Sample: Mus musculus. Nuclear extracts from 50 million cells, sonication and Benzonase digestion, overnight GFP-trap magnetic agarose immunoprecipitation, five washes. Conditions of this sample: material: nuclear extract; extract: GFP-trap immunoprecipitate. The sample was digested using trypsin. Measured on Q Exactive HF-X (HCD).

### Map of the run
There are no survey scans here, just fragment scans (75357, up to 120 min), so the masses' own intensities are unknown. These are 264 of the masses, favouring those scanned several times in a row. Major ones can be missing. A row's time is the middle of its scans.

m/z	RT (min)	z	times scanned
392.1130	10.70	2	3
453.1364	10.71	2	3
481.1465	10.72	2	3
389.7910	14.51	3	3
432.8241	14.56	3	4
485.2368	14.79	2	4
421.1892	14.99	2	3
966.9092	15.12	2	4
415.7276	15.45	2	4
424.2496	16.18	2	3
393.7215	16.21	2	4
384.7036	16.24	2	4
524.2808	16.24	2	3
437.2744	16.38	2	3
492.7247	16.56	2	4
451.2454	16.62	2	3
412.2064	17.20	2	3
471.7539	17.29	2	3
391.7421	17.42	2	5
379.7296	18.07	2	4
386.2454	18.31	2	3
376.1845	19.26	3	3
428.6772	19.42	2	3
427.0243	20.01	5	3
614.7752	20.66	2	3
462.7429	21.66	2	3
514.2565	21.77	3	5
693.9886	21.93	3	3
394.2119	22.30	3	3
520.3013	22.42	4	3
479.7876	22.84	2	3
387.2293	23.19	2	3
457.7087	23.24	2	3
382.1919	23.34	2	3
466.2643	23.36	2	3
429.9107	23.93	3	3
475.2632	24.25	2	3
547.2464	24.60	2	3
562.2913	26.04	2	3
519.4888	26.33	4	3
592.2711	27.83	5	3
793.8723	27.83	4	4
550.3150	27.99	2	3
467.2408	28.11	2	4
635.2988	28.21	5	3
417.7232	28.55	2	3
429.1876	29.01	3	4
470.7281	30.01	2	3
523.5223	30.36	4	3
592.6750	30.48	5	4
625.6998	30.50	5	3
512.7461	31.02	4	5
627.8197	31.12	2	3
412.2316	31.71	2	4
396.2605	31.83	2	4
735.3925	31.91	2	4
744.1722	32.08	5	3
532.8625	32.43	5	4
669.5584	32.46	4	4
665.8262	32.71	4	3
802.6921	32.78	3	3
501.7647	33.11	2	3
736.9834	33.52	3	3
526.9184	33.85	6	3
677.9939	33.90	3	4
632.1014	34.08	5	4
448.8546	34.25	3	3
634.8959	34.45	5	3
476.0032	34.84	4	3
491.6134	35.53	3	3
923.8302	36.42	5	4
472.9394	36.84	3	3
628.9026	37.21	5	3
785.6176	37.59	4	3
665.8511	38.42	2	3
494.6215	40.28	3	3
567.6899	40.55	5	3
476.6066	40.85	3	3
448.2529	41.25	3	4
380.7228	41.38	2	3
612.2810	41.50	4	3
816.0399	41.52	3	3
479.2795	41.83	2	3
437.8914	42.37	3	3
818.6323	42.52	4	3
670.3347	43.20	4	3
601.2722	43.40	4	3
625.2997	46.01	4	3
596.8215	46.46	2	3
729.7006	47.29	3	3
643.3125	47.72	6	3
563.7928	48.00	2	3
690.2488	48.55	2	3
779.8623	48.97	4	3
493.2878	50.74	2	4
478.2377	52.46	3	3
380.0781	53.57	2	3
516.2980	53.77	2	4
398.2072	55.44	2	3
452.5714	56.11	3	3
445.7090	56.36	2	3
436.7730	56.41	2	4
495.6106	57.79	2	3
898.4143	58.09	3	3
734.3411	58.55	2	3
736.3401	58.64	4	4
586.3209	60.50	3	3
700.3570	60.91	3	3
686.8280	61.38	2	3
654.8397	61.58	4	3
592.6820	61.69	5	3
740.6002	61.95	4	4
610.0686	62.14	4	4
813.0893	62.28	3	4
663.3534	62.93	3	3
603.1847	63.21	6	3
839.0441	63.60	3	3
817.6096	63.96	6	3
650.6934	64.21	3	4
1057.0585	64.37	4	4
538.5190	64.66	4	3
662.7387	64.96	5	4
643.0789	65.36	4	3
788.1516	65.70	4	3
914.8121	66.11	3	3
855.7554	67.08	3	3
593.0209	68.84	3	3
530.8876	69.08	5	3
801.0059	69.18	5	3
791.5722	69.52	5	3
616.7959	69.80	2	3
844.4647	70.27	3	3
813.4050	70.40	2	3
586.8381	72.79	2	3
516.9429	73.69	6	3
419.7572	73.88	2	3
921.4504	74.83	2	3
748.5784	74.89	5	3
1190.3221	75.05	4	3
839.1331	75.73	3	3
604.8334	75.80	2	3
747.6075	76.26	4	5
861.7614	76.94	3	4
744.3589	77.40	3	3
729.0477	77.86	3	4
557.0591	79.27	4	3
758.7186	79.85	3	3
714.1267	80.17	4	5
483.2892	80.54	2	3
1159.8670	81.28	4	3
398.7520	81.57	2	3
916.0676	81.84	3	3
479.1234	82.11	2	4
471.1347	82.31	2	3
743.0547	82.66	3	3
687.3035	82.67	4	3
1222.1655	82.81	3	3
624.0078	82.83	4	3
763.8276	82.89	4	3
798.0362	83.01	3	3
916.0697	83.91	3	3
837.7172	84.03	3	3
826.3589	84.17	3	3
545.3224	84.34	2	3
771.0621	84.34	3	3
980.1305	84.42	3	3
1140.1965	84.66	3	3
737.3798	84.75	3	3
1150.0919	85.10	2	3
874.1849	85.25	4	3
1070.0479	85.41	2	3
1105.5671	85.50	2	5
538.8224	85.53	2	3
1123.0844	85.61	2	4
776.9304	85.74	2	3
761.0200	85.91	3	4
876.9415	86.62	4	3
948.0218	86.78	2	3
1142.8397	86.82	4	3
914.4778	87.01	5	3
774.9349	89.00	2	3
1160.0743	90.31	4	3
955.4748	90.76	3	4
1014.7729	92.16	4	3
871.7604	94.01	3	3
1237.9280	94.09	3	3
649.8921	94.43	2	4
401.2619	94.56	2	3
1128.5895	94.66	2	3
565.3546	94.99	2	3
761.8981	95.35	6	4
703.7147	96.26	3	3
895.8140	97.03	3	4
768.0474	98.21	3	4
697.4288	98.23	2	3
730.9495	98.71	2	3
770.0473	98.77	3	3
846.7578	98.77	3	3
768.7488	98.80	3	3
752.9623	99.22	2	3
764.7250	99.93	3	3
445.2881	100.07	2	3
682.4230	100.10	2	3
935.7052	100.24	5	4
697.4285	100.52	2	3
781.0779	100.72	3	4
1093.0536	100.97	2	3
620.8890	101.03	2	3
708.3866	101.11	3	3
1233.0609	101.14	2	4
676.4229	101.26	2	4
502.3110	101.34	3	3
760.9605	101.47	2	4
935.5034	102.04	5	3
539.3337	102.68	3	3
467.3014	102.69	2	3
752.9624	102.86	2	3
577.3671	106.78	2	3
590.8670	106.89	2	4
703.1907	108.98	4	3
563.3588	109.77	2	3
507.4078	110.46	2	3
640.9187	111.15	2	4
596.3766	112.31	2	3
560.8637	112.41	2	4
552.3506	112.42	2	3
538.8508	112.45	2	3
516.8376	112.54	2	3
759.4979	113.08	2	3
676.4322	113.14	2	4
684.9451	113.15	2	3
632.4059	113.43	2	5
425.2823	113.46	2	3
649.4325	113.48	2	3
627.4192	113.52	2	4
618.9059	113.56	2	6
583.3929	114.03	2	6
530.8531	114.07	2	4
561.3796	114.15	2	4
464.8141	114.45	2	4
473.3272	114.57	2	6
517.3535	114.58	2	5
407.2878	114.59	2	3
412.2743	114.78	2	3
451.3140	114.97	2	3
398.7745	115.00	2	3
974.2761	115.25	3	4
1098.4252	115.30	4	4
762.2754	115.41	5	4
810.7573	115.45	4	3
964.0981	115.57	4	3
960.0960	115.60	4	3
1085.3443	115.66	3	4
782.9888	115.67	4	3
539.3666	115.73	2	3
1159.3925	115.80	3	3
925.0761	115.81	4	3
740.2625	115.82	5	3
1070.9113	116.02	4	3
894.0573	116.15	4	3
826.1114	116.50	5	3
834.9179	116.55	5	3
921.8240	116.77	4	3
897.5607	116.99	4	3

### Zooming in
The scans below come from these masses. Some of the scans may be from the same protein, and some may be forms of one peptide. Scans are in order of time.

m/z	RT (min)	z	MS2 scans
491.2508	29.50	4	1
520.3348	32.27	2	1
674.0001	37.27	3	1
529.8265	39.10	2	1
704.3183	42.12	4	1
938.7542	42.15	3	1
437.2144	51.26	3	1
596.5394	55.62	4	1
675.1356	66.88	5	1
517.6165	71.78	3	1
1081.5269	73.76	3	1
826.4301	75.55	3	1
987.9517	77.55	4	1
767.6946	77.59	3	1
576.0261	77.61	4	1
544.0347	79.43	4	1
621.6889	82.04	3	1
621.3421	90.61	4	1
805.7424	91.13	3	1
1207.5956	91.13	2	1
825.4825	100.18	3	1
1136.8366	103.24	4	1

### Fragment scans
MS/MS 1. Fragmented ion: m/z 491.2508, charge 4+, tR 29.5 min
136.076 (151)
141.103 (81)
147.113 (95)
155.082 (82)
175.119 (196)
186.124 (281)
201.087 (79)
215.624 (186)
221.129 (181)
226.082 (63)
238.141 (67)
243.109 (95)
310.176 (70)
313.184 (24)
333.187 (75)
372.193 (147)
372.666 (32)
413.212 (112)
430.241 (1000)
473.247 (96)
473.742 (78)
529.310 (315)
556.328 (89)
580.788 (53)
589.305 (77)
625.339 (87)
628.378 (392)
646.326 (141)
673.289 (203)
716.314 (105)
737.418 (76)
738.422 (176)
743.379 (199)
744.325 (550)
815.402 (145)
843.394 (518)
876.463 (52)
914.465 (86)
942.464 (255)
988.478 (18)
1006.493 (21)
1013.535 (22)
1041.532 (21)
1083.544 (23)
Peptide call: NVAEALGHSPKDPGGGGGSVR (high, 90%)
Peak identities:
mz,ion
186.124,a2
743.379,y9
175.119,y1
372.193,y9²⁺
646.326,y8
589.305,y7
1083.544,y12
Probably co-isolated: RNEESGAVVVPGTR, charge 3, m/z 490.93; its peaks: y3 333.187, y4 430.241, y5 529.310, y6 628.378, b6 673.289, b7 744.325, b8 843.394, b9 942.464, b10 1041.532

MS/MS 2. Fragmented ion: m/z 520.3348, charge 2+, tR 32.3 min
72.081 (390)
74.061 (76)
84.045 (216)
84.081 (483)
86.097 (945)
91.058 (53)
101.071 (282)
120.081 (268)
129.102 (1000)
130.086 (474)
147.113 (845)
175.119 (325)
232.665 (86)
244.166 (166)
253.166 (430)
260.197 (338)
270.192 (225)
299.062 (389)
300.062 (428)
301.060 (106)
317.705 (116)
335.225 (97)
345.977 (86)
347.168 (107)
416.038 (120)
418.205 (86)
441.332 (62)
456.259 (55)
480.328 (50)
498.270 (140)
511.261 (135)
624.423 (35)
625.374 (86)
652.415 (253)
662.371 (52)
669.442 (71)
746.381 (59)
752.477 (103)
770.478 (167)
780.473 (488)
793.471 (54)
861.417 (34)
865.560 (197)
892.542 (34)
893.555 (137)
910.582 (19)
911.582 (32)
Peptide call: LRPITAQLK (very high, 99%)
Peak identities:
mz,ion
129.102,y1-H2O
86.097,imm(L/I)
147.113,y1
780.473,b7
84.081,imm(K-NH3)
130.086,y1-NH3
253.166,b2-NH3
260.197,y2
101.071,imm(Q)
652.415,b6
270.192,b2
84.045,imm(Q-NH3)
865.560,a8
770.478,y7
893.555,b8
317.705,b6-H2O²⁺
752.477,a7
74.061,imm(T)
480.328,b4
624.423,a6

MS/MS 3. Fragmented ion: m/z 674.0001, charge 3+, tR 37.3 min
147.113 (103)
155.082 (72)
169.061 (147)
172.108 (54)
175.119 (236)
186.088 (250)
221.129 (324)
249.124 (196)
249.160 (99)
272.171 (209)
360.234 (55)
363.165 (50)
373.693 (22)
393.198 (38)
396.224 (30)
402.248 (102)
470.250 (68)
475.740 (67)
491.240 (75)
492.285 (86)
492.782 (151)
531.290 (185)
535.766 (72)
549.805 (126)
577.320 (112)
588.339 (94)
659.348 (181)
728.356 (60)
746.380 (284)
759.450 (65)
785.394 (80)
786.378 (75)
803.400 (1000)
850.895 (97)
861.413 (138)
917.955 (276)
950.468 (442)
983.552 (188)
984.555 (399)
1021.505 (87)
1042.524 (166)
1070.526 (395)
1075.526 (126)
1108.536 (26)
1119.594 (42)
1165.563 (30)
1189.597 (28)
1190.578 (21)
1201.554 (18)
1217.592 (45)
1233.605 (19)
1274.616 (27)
Peptide call: GQLERSPSGSAFGSQENLR (very high, 99%)
Peak identities:
mz,ion
803.400,y7
950.468,y8
1070.526,b11
746.380,y6
917.955,y17²⁺
186.088,b2
175.119,y1
531.290,y4
659.348,y5
1042.524,a11
169.061,b2-NH3
861.413,y16²⁺
402.248,y3
1021.505,y9
785.394,y7-H2O
491.240,b10-H2O²⁺
786.378,y7-NH3
535.766,b11²⁺
475.740,y8²⁺
363.165,internal-GSAF
1217.592,b12
393.198,y7-H2O²⁺
1165.563,y11
1189.597,a12
1274.616,b13
1108.536,y10
373.693,y6²⁺

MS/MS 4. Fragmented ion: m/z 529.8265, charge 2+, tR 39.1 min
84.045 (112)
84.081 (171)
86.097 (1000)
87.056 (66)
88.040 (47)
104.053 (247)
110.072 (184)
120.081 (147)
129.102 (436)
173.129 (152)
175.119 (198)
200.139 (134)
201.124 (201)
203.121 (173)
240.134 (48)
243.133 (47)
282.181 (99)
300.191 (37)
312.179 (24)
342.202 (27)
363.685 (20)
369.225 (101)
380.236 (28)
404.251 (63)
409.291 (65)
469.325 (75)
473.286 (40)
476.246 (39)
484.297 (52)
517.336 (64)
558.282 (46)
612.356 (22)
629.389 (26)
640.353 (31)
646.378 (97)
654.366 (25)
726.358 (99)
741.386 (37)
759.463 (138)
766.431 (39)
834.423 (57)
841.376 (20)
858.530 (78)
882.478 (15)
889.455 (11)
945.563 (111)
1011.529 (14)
Peptide call: ISVLEIKEK (very high, 99%)
Peak identities:
mz,ion
86.097,imm(L/I)
129.102,y1-H2O
201.124,b2
84.081,imm(K-NH3)
173.129,a2
759.463,y6
84.045,imm(E-H2O)
945.563,y8
282.181,b3-H2O
646.378,y5
858.530,y7
517.336,y4
404.251,y3
243.133,internal-LE
473.286,y8²⁺
300.191,b3
380.236,y6²⁺
342.202,internal-VLE

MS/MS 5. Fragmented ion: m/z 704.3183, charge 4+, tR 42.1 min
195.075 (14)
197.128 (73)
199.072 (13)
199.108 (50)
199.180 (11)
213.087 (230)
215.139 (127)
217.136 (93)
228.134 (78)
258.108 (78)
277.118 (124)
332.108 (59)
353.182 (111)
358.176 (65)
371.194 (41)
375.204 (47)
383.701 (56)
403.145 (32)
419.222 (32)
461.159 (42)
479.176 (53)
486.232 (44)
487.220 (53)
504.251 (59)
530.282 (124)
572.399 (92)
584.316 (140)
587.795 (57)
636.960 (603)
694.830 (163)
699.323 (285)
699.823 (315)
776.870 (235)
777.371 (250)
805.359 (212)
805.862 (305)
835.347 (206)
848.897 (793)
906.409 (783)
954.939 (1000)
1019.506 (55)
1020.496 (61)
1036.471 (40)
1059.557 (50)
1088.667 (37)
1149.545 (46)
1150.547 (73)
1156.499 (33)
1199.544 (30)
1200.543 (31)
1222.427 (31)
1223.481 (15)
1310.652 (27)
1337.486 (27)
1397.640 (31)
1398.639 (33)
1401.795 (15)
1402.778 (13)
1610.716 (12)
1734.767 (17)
Peptide call: QVFESDEAPDGSSYQDEQDDLKRR (high, 90%)
Peak identities:
mz,ion
954.939,y16²⁺
848.897,y14²⁺
906.409,y15²⁺
636.960,y16³⁺
777.371,y12²⁺ iso1
776.870,y12²⁺
213.087,internal-PD
835.347,b7
530.282,y8²⁺
277.118,internal-FE
572.399,y4
228.134,b2
258.108,internal-EQ
358.176,b3-NH3
332.108,internal-ESD
504.251,b4
587.795,y9²⁺
479.176,internal-FESD
487.220,b4-NH3
1059.557,y8
375.204,b3
486.232,b4-H2O
403.145,internal-SDEA

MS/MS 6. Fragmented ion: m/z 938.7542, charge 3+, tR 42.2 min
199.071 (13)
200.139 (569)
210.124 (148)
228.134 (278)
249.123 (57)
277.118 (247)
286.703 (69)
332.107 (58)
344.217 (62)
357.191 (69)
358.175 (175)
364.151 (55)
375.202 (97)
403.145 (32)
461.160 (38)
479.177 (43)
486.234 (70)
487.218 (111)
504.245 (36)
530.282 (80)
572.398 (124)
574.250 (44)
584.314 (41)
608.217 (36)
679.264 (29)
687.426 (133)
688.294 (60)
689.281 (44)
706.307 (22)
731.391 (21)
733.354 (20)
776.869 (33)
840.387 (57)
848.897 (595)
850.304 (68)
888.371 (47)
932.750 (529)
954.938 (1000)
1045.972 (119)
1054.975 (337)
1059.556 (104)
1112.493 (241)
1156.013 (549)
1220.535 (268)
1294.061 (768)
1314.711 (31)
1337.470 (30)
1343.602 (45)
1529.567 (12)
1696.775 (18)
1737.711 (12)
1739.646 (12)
The same neutral mass as scan 5, in a different charge state and at about the same time. Shared peaks include scan 5's b3, b4, y4, y8, y8²⁺, y12²⁺, y14²⁺ and y16²⁺.
Peptide call: QVFESDEAPDGSSYQDEQDDLKRR (very high, 99%)
Peak identities:
mz,ion
954.938,y16²⁺
1294.061,y22²⁺
848.897,y14²⁺
200.139,a2
1156.013,y20²⁺
932.750,p-H2O³⁺
1054.975,y18²⁺
228.134,b2
1220.535,y21²⁺
277.118,internal-FE
1112.493,y19²⁺
358.175,b3-NH3
210.124,b2-H2O
687.426,y5
572.398,y4
1045.972,y18-H2O²⁺
487.218,b4-NH3
1059.556,y8
375.202,b3
530.282,y8²⁺
486.234,b4-H2O
286.703,y4²⁺
357.191,b3-H2O
344.217,y5²⁺
688.294,b6-H2O
332.107,internal-ESD
249.123,internal-FE-CO
840.387,y14-NH3²⁺
364.151,internal-FES
888.371,b8-H2O
1343.602,y23²⁺
689.281,b6-NH3
574.250,b5-NH3
479.177,internal-FESD
504.245,b4
776.869,y12²⁺
403.145,internal-SDEA
706.307,b6
733.354,y11²⁺
1696.775,y14

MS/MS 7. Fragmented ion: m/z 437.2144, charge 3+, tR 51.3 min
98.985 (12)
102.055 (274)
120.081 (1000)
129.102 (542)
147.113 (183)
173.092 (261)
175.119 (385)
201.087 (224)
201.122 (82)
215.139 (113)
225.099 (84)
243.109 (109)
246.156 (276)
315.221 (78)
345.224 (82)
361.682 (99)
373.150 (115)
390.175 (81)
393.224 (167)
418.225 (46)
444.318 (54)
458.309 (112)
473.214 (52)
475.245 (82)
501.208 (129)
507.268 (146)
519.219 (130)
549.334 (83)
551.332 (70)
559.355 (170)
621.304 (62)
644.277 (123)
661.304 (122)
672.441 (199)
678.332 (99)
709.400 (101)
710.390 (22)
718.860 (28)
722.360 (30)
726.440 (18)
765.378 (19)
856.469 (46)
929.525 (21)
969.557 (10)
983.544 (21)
Peptide call: QNFEIGNNFAR (very high, 99%)
Peak identities:
mz,ion
120.081,imm(F)
175.119,y1
246.156,y2
102.055,imm(E)
393.224,y3
507.268,y4
519.219,b4
501.208,b4-H2O
661.304,y6-NH3
373.150,b3-NH3
243.109,b2
678.332,y6
225.099,b2-H2O
390.175,b3
621.304,y5

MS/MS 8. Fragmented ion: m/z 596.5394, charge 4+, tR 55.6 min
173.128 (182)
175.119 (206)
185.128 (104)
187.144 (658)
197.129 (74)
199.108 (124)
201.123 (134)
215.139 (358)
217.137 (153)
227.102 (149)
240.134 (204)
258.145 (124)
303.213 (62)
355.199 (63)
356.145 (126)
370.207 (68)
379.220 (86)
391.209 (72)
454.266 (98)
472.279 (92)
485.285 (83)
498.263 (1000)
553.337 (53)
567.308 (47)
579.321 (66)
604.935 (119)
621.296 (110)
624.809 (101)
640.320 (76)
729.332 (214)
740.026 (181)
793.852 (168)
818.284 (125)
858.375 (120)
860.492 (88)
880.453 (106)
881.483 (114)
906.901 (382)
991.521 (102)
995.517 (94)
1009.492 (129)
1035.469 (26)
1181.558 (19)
Peptide call: TLVSAVPEESEMDPHVRDCIR (very high, 99%)
Peak identities:
mz,ion
498.263,y8²⁺
187.144,a2
906.901,y15²⁺
215.139,b2
729.332,y12²⁺
175.119,y1
240.134,internal-VSA-H2O
793.852,y13²⁺
227.102,internal-PE
356.145,internal-PEE
258.145,internal-VSA
199.108,internal-PE-CO
858.375,y14²⁺
604.935,y15³⁺
621.296,y10²⁺
880.453,y7-H2O
454.266,b5-H2O
995.517,y8
472.279,b5
197.129,b2-H2O
391.209,y3
355.199,internal-SAVP
553.337,b6-H2O
1035.469,y18²⁺

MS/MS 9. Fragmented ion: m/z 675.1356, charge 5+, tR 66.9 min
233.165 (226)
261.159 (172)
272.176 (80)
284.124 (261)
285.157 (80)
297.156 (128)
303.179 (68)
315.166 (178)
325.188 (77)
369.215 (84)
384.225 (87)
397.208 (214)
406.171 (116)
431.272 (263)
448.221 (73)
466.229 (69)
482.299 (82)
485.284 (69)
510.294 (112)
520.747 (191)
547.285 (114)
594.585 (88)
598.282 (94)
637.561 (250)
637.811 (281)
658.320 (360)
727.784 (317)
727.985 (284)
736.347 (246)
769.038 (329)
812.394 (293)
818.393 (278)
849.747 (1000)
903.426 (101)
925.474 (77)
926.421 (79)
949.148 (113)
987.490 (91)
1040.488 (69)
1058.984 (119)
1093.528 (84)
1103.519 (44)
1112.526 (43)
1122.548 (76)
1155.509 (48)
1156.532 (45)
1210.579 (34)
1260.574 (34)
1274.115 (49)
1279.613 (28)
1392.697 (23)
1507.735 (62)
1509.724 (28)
Peptide call: NSLPDALLPNLLDRTPN(deam)EEIDHQNDDQRK (low, 45%) or NSLPDALLPN(deam)LLDRTPNEEIDHQNDDQRK (very low, 15%) or NSLPDALLPNLLDRTPNEEIDHQNDDQRK at M+1 (very low, 10%) or none of these (very low, 30%)
Peak identities, taking the likeliest candidate:
mz,ion
431.272,y3
520.747,y8²⁺
315.166,b3
297.156,b3-H2O
949.148,y24³⁺
903.426,y7
598.282,b6
987.490,y25³⁺
925.474,y23³⁺
1040.488,y8
1155.509,y9
1103.519,y18-H2O²⁺
1112.526,y18²⁺

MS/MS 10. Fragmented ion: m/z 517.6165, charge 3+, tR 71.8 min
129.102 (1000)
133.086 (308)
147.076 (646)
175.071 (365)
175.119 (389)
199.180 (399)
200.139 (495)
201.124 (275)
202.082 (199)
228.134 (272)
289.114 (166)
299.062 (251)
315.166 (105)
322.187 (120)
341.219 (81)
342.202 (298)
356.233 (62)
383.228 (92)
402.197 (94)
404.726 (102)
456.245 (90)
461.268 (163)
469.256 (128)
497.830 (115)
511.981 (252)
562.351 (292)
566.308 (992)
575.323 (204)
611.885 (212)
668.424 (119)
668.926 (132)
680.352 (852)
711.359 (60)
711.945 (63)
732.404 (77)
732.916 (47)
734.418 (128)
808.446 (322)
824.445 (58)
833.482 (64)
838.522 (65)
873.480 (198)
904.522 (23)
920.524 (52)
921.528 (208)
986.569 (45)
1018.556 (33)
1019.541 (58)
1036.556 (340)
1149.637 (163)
Peptide call: SSNLLDLKNPFFR (very high, 99%)
Peak identities:
mz,ion
566.308,y4
680.352,y5
147.076,a2
200.139,internal-NL-CO
175.119,y1
175.071,b2
1036.556,y8
808.446,y6
342.202,internal-LLD
228.134,internal-NL
921.528,y7
575.323,y9²⁺
202.082,internal-SN
289.114,b3
1149.637,y9
461.268,y7²⁺
469.256,y3
322.187,y2
315.166,internal-SNL
404.726,y6²⁺
402.197,b4
456.245,internal-NLLD
341.219,internal-NLL
732.404,y12²⁺

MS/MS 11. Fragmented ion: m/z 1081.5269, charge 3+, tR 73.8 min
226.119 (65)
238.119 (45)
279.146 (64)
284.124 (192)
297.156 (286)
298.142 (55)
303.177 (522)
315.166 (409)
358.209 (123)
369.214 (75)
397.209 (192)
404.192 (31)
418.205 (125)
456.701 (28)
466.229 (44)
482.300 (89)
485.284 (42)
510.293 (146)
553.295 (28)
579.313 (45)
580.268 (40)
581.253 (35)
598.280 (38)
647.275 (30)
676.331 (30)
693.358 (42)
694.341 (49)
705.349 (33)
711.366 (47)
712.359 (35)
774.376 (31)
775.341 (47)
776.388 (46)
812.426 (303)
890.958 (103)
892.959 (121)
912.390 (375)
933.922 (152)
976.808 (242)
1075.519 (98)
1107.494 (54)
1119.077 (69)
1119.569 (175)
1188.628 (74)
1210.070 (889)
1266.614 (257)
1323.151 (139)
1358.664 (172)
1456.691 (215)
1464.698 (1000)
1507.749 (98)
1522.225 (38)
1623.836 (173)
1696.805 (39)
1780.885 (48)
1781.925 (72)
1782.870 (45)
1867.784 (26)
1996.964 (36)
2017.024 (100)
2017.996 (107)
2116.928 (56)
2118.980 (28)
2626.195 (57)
Peptide call: NSLPDALLPNLLDRTPNEEIDHQNDDQR (high, 90%)
Peak identities:
mz,ion
1464.698,y25²⁺
1210.070,y20²⁺
303.177,y2
315.166,b3
912.390,y7
297.156,b3-H2O
1266.614,y21²⁺
976.808,y25³⁺
284.124,internal-PDA
397.209,internal-LPDA
1358.664,y23²⁺
933.922,y15²⁺
510.293,internal-PDALL
1323.151,y22²⁺
418.205,y3
1075.519,p-H2O³⁺
298.142,b3-NH3
694.341,b7-NH3
711.366,b7
775.341,y6
693.358,b7-H2O
580.268,b6-H2O
598.280,b6
581.253,b6-NH3
647.275,y5
553.295,internal-PNLLD
456.701,y7²⁺

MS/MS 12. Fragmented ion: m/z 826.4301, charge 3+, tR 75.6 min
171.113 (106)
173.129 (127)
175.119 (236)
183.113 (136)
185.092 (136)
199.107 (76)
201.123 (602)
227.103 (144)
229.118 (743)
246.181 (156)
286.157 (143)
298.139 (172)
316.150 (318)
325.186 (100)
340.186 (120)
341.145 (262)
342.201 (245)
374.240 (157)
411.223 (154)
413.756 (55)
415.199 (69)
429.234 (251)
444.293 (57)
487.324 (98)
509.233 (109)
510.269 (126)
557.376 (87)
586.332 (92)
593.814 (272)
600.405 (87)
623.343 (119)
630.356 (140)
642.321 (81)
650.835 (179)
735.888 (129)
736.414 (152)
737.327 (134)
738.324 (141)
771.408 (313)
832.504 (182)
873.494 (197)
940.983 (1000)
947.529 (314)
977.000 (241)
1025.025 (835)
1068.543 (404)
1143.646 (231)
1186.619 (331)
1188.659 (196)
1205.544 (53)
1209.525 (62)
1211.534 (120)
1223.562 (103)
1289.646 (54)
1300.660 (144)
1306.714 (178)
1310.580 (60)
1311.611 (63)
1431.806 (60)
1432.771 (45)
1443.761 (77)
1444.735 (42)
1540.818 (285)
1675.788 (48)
Peptide call: IDISPAPENPHYCLTPELLQVK (very high, 99%)
Peak identities:
mz,ion
940.983,y16²⁺
1025.025,y18²⁺
229.118,b2
201.123,a2
1068.543,y19²⁺
316.150,internal-DIS
1540.818,y13
341.145,internal-PEN
429.234,b4
342.201,b3
1143.646,y10
1306.714,y11
298.139,internal-APE
374.240,y3
246.181,y2
411.223,b4-H2O
227.103,internal-PE
738.324,internal-PENPHY
185.092,internal-SP
340.186,internal-PEL
509.233,internal-PAPEN
171.113,internal-TP-CO
487.324,y4
600.405,y5
1443.761,y12
199.107,internal-TP
413.756,y7²⁺
Probably co-isolated: VWEAHNPLVDKQIDQFLVVAR, charge 3, m/z 826.45; its peaks: y1 175.119, b2 286.157, b3 415.199, y4 444.293, y5 557.376, y7 832.504, y8 947.529

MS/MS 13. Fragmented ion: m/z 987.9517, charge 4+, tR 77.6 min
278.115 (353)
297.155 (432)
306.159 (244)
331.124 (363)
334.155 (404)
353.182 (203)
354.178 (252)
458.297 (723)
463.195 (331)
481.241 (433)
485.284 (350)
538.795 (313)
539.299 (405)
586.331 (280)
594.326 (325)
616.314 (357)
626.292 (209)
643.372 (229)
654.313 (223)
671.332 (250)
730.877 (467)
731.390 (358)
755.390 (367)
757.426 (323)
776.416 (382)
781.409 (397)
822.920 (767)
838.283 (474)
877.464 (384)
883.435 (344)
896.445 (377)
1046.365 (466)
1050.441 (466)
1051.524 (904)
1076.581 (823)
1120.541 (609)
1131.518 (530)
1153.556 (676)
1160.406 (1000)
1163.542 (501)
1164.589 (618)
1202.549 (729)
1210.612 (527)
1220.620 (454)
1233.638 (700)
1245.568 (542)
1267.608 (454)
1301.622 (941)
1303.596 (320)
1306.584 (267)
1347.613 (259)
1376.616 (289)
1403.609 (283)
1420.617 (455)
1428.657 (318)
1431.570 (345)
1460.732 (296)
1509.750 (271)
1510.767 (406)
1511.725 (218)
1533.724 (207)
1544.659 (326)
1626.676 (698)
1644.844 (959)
Peptide call: NTDLNLLEWTHYSMKPHEIPQQLNGS(-h2o)DCGM(ox)FTCK (very low, 15%) or NTDLNLLEWTHYSMKPHEIPQQLNGSDCGM(ox)FT(-h2o)CK (very low, 10%) or NTDLNLLEWTHYSMKPHEIPQQLNGSD(-h2o)CGM(ox)FTCK (very low, 10%) or none of these (moderate, 65%)
Peak identities, taking the likeliest candidate:
mz,ion
1160.406,y11
1626.676,y15
1153.556,b19-NH3²⁺
1210.612,b20²⁺
1046.365,y10
896.445,b8-NH3
331.124,b3
1306.584,y23²⁺
671.332,b6
654.313,b6-NH3

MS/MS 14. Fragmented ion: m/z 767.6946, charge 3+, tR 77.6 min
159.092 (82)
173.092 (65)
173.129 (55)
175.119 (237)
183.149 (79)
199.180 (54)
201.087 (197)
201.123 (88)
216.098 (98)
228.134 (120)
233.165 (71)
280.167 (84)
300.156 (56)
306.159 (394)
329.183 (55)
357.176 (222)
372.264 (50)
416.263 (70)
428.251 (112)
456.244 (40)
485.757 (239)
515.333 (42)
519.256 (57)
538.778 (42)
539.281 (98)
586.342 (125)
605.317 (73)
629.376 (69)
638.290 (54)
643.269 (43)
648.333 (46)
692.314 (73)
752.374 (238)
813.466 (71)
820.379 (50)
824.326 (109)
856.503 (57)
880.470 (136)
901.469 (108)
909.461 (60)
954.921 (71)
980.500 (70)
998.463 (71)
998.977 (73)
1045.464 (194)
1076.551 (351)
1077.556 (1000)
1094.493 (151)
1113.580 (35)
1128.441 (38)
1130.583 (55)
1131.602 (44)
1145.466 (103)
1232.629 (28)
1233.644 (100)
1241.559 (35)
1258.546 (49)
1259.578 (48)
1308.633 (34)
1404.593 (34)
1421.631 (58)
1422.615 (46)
Peptide call: QEGDRLSDEDLYKFLADMR (high, 90%)
Peak identities:
mz,ion
306.159,y2
752.374,y6
175.119,y1
880.470,y7
1145.466,b10
605.317,y5
998.463,b17²⁺
1421.631,b12
1258.546,b11
1128.441,b10-NH3
1404.593,b12-NH3
Probably co-isolated: AEVGVPAEFGIWTR, charge 2, m/z 766.40; its peaks: b2 201.087, b3 300.156, b4 357.176, b5 456.244, y9 1076.551

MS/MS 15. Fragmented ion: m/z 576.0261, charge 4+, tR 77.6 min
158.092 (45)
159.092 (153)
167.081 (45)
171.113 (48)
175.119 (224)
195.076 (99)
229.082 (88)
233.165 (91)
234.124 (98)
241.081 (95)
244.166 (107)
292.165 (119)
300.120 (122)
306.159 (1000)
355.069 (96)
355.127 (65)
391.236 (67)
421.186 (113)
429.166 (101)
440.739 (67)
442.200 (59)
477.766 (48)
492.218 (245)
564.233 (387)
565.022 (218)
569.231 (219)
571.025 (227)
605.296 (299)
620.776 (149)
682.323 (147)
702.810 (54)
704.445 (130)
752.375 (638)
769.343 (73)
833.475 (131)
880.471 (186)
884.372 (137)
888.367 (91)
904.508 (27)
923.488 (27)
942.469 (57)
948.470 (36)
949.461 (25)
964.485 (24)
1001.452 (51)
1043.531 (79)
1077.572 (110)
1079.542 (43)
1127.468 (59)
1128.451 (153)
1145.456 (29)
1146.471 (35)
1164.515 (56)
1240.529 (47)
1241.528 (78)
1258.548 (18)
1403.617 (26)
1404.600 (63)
Same neutral mass as scan 14, in a different charge state and at about the same time. Shared peaks include that scan's b10, b11, y1, y2, y6 and y7.
Peptide call: QEGDRLSDEDLYKFLADMR (very high, 99%)
Peak identities:
mz,ion
306.159,y2
752.375,y6
564.233,b10-H2O²⁺
492.218,y4
175.119,y1
569.231,b5-NH3
880.471,y7
1128.451,b10-NH3
620.776,b11-H2O²⁺
682.323,b6-NH3
884.372,b8-NH3
292.165,internal-YK
421.186,y3
241.081,b2-NH3
1043.531,y8
1241.528,b11-NH3
769.343,b7-NH3
440.739,y7²⁺
1404.600,b12-NH3
442.200,b8-H2O²⁺
1127.468,b10-H2O
1240.529,b11-H2O
158.092,y1-NH3
1145.456,b10
1403.617,b12-H2O
1258.548,b11

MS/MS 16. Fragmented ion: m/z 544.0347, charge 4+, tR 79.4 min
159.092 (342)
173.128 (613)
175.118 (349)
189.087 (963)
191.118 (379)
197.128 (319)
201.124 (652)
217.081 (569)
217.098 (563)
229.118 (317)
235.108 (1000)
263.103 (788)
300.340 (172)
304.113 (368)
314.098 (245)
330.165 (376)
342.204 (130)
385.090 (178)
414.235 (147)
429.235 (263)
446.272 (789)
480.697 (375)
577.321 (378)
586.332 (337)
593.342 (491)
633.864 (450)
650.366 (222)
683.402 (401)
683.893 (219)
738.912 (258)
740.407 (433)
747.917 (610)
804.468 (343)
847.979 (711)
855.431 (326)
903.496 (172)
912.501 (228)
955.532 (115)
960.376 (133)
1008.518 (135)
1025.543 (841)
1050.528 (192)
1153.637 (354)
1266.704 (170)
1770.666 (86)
Peptide call: FDSESLEVLKGLDFFGNKK (very high, 99%)
Peak identities:
mz,ion
235.108,a2
189.087,internal-SE-CO
1025.543,y9
446.272,y4
263.103,b2
847.979,y15²⁺
201.124,internal-SL
173.128,internal-SL-CO
747.917,y13²⁺
217.081,internal-SE
593.342,y5
633.864,y11²⁺
740.407,y6
683.402,y12²⁺
577.321,y10²⁺
330.165,internal-ESL
304.113,internal-SES
1153.637,y10
804.468,y14²⁺
855.431,y7
229.118,internal-EV
429.235,internal-SLEV
738.912,y13-H2O²⁺
912.501,y16²⁺
903.496,y16-H2O²⁺
414.235,internal-KGLD
1008.518,y9-NH3
342.204,internal-LEV

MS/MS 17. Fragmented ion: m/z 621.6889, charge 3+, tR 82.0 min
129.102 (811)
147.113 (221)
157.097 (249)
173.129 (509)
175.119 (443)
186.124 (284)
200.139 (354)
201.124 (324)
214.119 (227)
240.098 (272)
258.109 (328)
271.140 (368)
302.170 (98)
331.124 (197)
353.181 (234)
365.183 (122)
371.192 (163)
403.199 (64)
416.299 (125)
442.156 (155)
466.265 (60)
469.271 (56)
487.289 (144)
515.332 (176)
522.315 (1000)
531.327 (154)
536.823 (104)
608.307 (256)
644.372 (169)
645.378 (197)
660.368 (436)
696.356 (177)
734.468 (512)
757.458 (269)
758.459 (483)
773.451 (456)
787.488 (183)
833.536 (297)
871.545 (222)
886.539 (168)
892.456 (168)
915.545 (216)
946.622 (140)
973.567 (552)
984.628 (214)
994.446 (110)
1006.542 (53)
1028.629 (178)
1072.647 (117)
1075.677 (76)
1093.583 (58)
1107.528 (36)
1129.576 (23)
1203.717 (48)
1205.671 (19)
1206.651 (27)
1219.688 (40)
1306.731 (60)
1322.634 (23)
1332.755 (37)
Peptide call: GVNLFEQELVLVPIHR (very high, 99%)
Peak identities:
mz,ion
522.315,y4
129.102,a2
734.468,y6
175.119,y1
271.140,b3
833.536,y7
157.097,b2
353.181,internal-QEL-H2O
371.192,internal-QEL
946.622,y8
1203.717,y10
1332.755,y11

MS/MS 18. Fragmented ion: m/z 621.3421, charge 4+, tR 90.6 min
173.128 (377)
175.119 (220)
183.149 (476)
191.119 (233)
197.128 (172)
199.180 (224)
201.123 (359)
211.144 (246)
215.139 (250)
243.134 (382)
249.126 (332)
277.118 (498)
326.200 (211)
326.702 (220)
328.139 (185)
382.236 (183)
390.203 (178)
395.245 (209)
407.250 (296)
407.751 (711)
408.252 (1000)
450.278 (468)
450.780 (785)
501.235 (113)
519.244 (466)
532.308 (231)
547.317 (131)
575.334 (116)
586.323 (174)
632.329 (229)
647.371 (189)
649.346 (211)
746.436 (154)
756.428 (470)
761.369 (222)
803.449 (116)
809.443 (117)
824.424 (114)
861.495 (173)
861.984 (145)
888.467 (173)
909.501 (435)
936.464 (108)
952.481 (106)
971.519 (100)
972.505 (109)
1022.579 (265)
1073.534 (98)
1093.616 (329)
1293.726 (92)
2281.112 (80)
Peptide call: FEIEIEPIFASLALYDVKEKK (very high, 99%)
Peak identities:
mz,ion
277.118,b2
756.428,y13²⁺
519.244,b4
909.501,y7
249.126,a2
1093.616,y9
1022.579,y8
211.144,y5³⁺
632.329,b5
761.369,b6
647.371,y11²⁺
390.203,b3
861.495,y15²⁺
746.436,y6
547.317,y9²⁺
501.235,b4-H2O
971.519,b8
1293.726,y11

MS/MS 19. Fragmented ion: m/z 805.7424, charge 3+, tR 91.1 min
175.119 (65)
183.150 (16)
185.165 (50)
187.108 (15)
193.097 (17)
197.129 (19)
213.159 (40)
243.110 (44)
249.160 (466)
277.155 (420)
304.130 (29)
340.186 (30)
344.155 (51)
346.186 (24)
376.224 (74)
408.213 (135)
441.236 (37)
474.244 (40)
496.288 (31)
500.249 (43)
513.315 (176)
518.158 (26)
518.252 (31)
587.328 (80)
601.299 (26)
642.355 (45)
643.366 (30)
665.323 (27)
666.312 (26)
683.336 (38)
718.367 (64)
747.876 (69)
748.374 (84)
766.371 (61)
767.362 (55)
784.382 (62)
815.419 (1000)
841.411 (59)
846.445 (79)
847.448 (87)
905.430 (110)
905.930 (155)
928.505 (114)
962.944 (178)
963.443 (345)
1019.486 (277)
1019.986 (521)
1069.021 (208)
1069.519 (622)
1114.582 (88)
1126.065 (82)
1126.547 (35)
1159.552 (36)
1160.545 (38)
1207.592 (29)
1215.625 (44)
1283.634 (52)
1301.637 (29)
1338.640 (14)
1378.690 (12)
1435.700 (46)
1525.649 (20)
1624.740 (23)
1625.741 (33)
Peptide call: QNTPLETPVGYTWIPMLQNGR (very high, 99%)
Peak identities:
mz,ion
815.419,y7
408.213,y7²⁺
928.505,y8
1114.582,y9
587.328,y5
175.119,y1
718.367,y6
784.382,b7
766.371,b7-H2O
767.362,b7-NH3
1283.634,b12-H2O
344.155,b3
1435.700,y12
243.110,b2
1215.625,y10
474.244,y4
683.336,b6
441.236,internal-TPLE
340.186,internal-PLE
1301.637,b12
665.323,b6-H2O
666.312,b6-NH3
346.186,y3
1378.690,y11

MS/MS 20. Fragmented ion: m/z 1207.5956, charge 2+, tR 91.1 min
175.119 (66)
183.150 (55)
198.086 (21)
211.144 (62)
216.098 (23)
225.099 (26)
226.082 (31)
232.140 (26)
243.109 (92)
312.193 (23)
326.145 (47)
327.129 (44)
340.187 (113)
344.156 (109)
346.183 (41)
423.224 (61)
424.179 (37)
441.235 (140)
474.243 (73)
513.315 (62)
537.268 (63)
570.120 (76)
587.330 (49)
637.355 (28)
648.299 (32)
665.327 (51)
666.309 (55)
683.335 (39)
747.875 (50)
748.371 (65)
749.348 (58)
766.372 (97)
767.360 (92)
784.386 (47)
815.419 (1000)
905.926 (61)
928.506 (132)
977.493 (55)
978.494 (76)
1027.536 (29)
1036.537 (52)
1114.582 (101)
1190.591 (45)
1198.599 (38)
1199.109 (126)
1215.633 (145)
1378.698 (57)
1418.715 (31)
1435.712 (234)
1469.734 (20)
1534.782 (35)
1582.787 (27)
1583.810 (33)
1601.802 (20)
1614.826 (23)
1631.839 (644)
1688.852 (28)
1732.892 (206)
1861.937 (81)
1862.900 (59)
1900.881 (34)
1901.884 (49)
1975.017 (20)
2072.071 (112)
Relative to scan 19, the neutral mass is about 1.03 Da lighter. Recurring here: scan 19's y4, y5, y7, y8, y9, y10, y11 and y12.
Peptide call: (pyro)-QNTPLETP(ox)VGYTWIPMLQNGR (high, 95%)
Peak identities:
mz,ion
815.419,y7
1435.712,y12
1215.633,y10
441.235,internal-TPLE
928.506,y8
340.187,internal-PLE
1114.582,y9
767.360,b7
243.109,internal-QN
474.243,y4
175.119,y1
537.268,b5
211.144,internal-PL
749.348,b7-H2O
1378.698,y11
183.150,internal-PL-CO
666.309,b6
587.330,y5
327.129,b3
346.183,y3
1198.599,p-H2O²⁺
424.179,b4
1534.782,y13
648.299,b6-H2O
226.082,b2
232.140,y2
216.098,internal-NT
312.193,internal-TPL
198.086,a2

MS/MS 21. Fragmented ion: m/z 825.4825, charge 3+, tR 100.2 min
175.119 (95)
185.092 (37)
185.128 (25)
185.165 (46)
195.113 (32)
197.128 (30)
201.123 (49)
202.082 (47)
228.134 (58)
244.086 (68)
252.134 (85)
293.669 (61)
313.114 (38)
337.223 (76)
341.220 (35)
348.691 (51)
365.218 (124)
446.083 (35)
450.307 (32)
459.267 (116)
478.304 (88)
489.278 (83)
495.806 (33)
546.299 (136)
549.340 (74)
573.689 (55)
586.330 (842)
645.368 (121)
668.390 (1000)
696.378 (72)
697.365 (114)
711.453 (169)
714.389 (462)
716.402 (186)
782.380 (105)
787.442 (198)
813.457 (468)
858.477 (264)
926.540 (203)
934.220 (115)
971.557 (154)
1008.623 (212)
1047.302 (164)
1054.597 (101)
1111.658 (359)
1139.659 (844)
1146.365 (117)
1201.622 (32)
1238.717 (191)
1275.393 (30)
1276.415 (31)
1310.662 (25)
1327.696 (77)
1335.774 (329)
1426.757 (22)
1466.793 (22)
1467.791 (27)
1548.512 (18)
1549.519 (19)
Peptide call: RALLGSIPSLMPPGLLAAAVSGLGGR (high, 90%)
Peak identities:
mz,ion
668.390,y15²⁺
1139.659,b11
1111.658,a11
1335.774,y15
858.477,y10
1008.623,b10
787.442,y9
1238.717,y14
716.402,y8
711.453,b7
971.557,y11
546.299,y6
365.218,internal-PPGL
645.368,y7
459.267,y5
175.119,y1
478.304,internal-PPGLL
252.134,internal-PPG
549.340,internal-PPGLLA
228.134,internal-GLG
201.123,internal-SI
185.092,internal-PS
495.806,b10-H2O²⁺
195.113,internal-PP
185.128,internal-AL

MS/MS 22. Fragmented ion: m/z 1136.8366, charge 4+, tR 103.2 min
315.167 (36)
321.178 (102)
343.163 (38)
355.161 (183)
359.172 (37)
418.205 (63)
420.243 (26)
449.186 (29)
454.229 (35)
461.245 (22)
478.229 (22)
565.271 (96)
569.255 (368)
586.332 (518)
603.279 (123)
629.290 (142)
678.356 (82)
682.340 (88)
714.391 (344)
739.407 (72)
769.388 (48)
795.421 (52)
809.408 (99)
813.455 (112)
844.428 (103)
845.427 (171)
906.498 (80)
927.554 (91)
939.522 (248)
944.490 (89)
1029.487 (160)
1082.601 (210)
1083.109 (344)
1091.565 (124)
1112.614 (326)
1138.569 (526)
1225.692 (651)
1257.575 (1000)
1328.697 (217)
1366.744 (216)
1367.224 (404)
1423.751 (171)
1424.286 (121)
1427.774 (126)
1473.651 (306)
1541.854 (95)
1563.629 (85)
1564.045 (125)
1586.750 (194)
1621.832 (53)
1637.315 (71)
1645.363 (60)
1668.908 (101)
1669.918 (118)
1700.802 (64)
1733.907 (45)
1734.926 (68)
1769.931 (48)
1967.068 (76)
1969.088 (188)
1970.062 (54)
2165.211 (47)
Peptide call: SNNLTDRIVVIPGKVEEVSLPEQVDIIISEPMGYMLFNER (high, 90%)
Peak identities:
mz,ion
1257.575,y10
1225.692,b11
569.255,internal-PEQVD
1083.109,b20²⁺ iso1
1112.614,b10
1473.651,y12
1366.744,b25²⁺
1082.601,b20²⁺
1586.750,y13
355.161,internal-PEQ
1029.487,y8
629.290,y10²⁺
809.408,y6
565.271,y4
682.340,internal-PEQVDI
678.356,y5
418.205,y3
343.163,internal-QVD
454.229,internal-PEQV
449.186,internal-PMGY
478.229,y7-NH3²⁺

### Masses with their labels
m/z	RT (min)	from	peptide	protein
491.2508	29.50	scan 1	NVAEALGHSPKDPGGGGGSVR	Irf2bp1
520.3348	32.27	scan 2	LRPITAQLK	Dock7
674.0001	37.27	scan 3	GQLERSPSGSAFGSQENLR	Dock7
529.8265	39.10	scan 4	ISVLEIKEK	Senp2
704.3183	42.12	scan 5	QVFESDEAPDGSSYQDEQDDLKRR	Dock7
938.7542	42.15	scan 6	QVFESDEAPDGSSYQDEQDDLKRR	Dock7
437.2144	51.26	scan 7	QNFEIGNNFAR	Dock7
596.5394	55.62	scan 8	TLVSAVPEESEMDPHVRDCIR	Dock7
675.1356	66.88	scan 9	NSLPDALLPNLLDRTPN(deam)EEIDHQNDDQRK (only a guess)	Dock7, if the peptide is right
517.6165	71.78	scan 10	SSNLLDLKNPFFR	Carm1
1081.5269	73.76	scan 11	NSLPDALLPNLLDRTPNEEIDHQNDDQR	Dock7
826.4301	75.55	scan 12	IDISPAPENPHYCLTPELLQVK	Dock7
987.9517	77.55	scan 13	NTDLNLLEWTHYSMKPHEIPQQLNGS(-h2o)DCGM(ox)FTCK (only a guess)	Senp2, if the peptide is right
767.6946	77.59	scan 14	QEGDRLSDEDLYKFLADMR	Dock7
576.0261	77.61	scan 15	QEGDRLSDEDLYKFLADMR	Dock7
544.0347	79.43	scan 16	FDSESLEVLKGLDFFGNKK	Ddx52
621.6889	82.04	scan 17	GVNLFEQELVLVPIHR	Senp2
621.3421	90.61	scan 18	FEIEIEPIFASLALYDVKEKK	Dock7
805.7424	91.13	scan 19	QNTPLETPVGYTWIPMLQNGR	Dock7
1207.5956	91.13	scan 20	(pyro)-QNTPLETP(ox)VGYTWIPMLQNGR	Dock7
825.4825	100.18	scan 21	RALLGSIPSLMPPGLLAAAVSGLGGR	Irf2bp1
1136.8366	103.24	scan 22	SNNLTDRIVVIPGKVEEVSLPEQVDIIISEPMGYMLFNER	Carm1

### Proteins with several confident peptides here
- Scans 1 and 21: 2 peptides of Interferon regulatory factor 2-binding protein 1 (Irf2bp1, Q8R3Y8). These scans cover residues 152-177 and 428-448 of its 584 residues.
- Scans 2, 3, 5, 6, 7, 8, 11, 12, 14, 15, 18, 19 and 20: 10 peptides of Dedicator of cytokinesis protein 7 (Dock7, Q8R1A4). These scans cover residues 98-118, 156-179, 200-227, 274-294, 475-493, 502-532, 659-679, 1415-1433 and 1572-1582 of its 2130 residues. Scan 9 may belong here too.
- Scans 4 and 17: 2 peptides of Sentrin-specific protease 2 (Senp2, Q91ZX6). These scans cover residues 342-350 and 459-474 of its 588 residues. Scan 13 may belong here too.
- Scans 10 and 22: 2 peptides of Histone-arginine methyltransferase CARM1 (Carm1, Q9WVG6). These scans cover residues 229-268 and 464-476 of its 608 residues.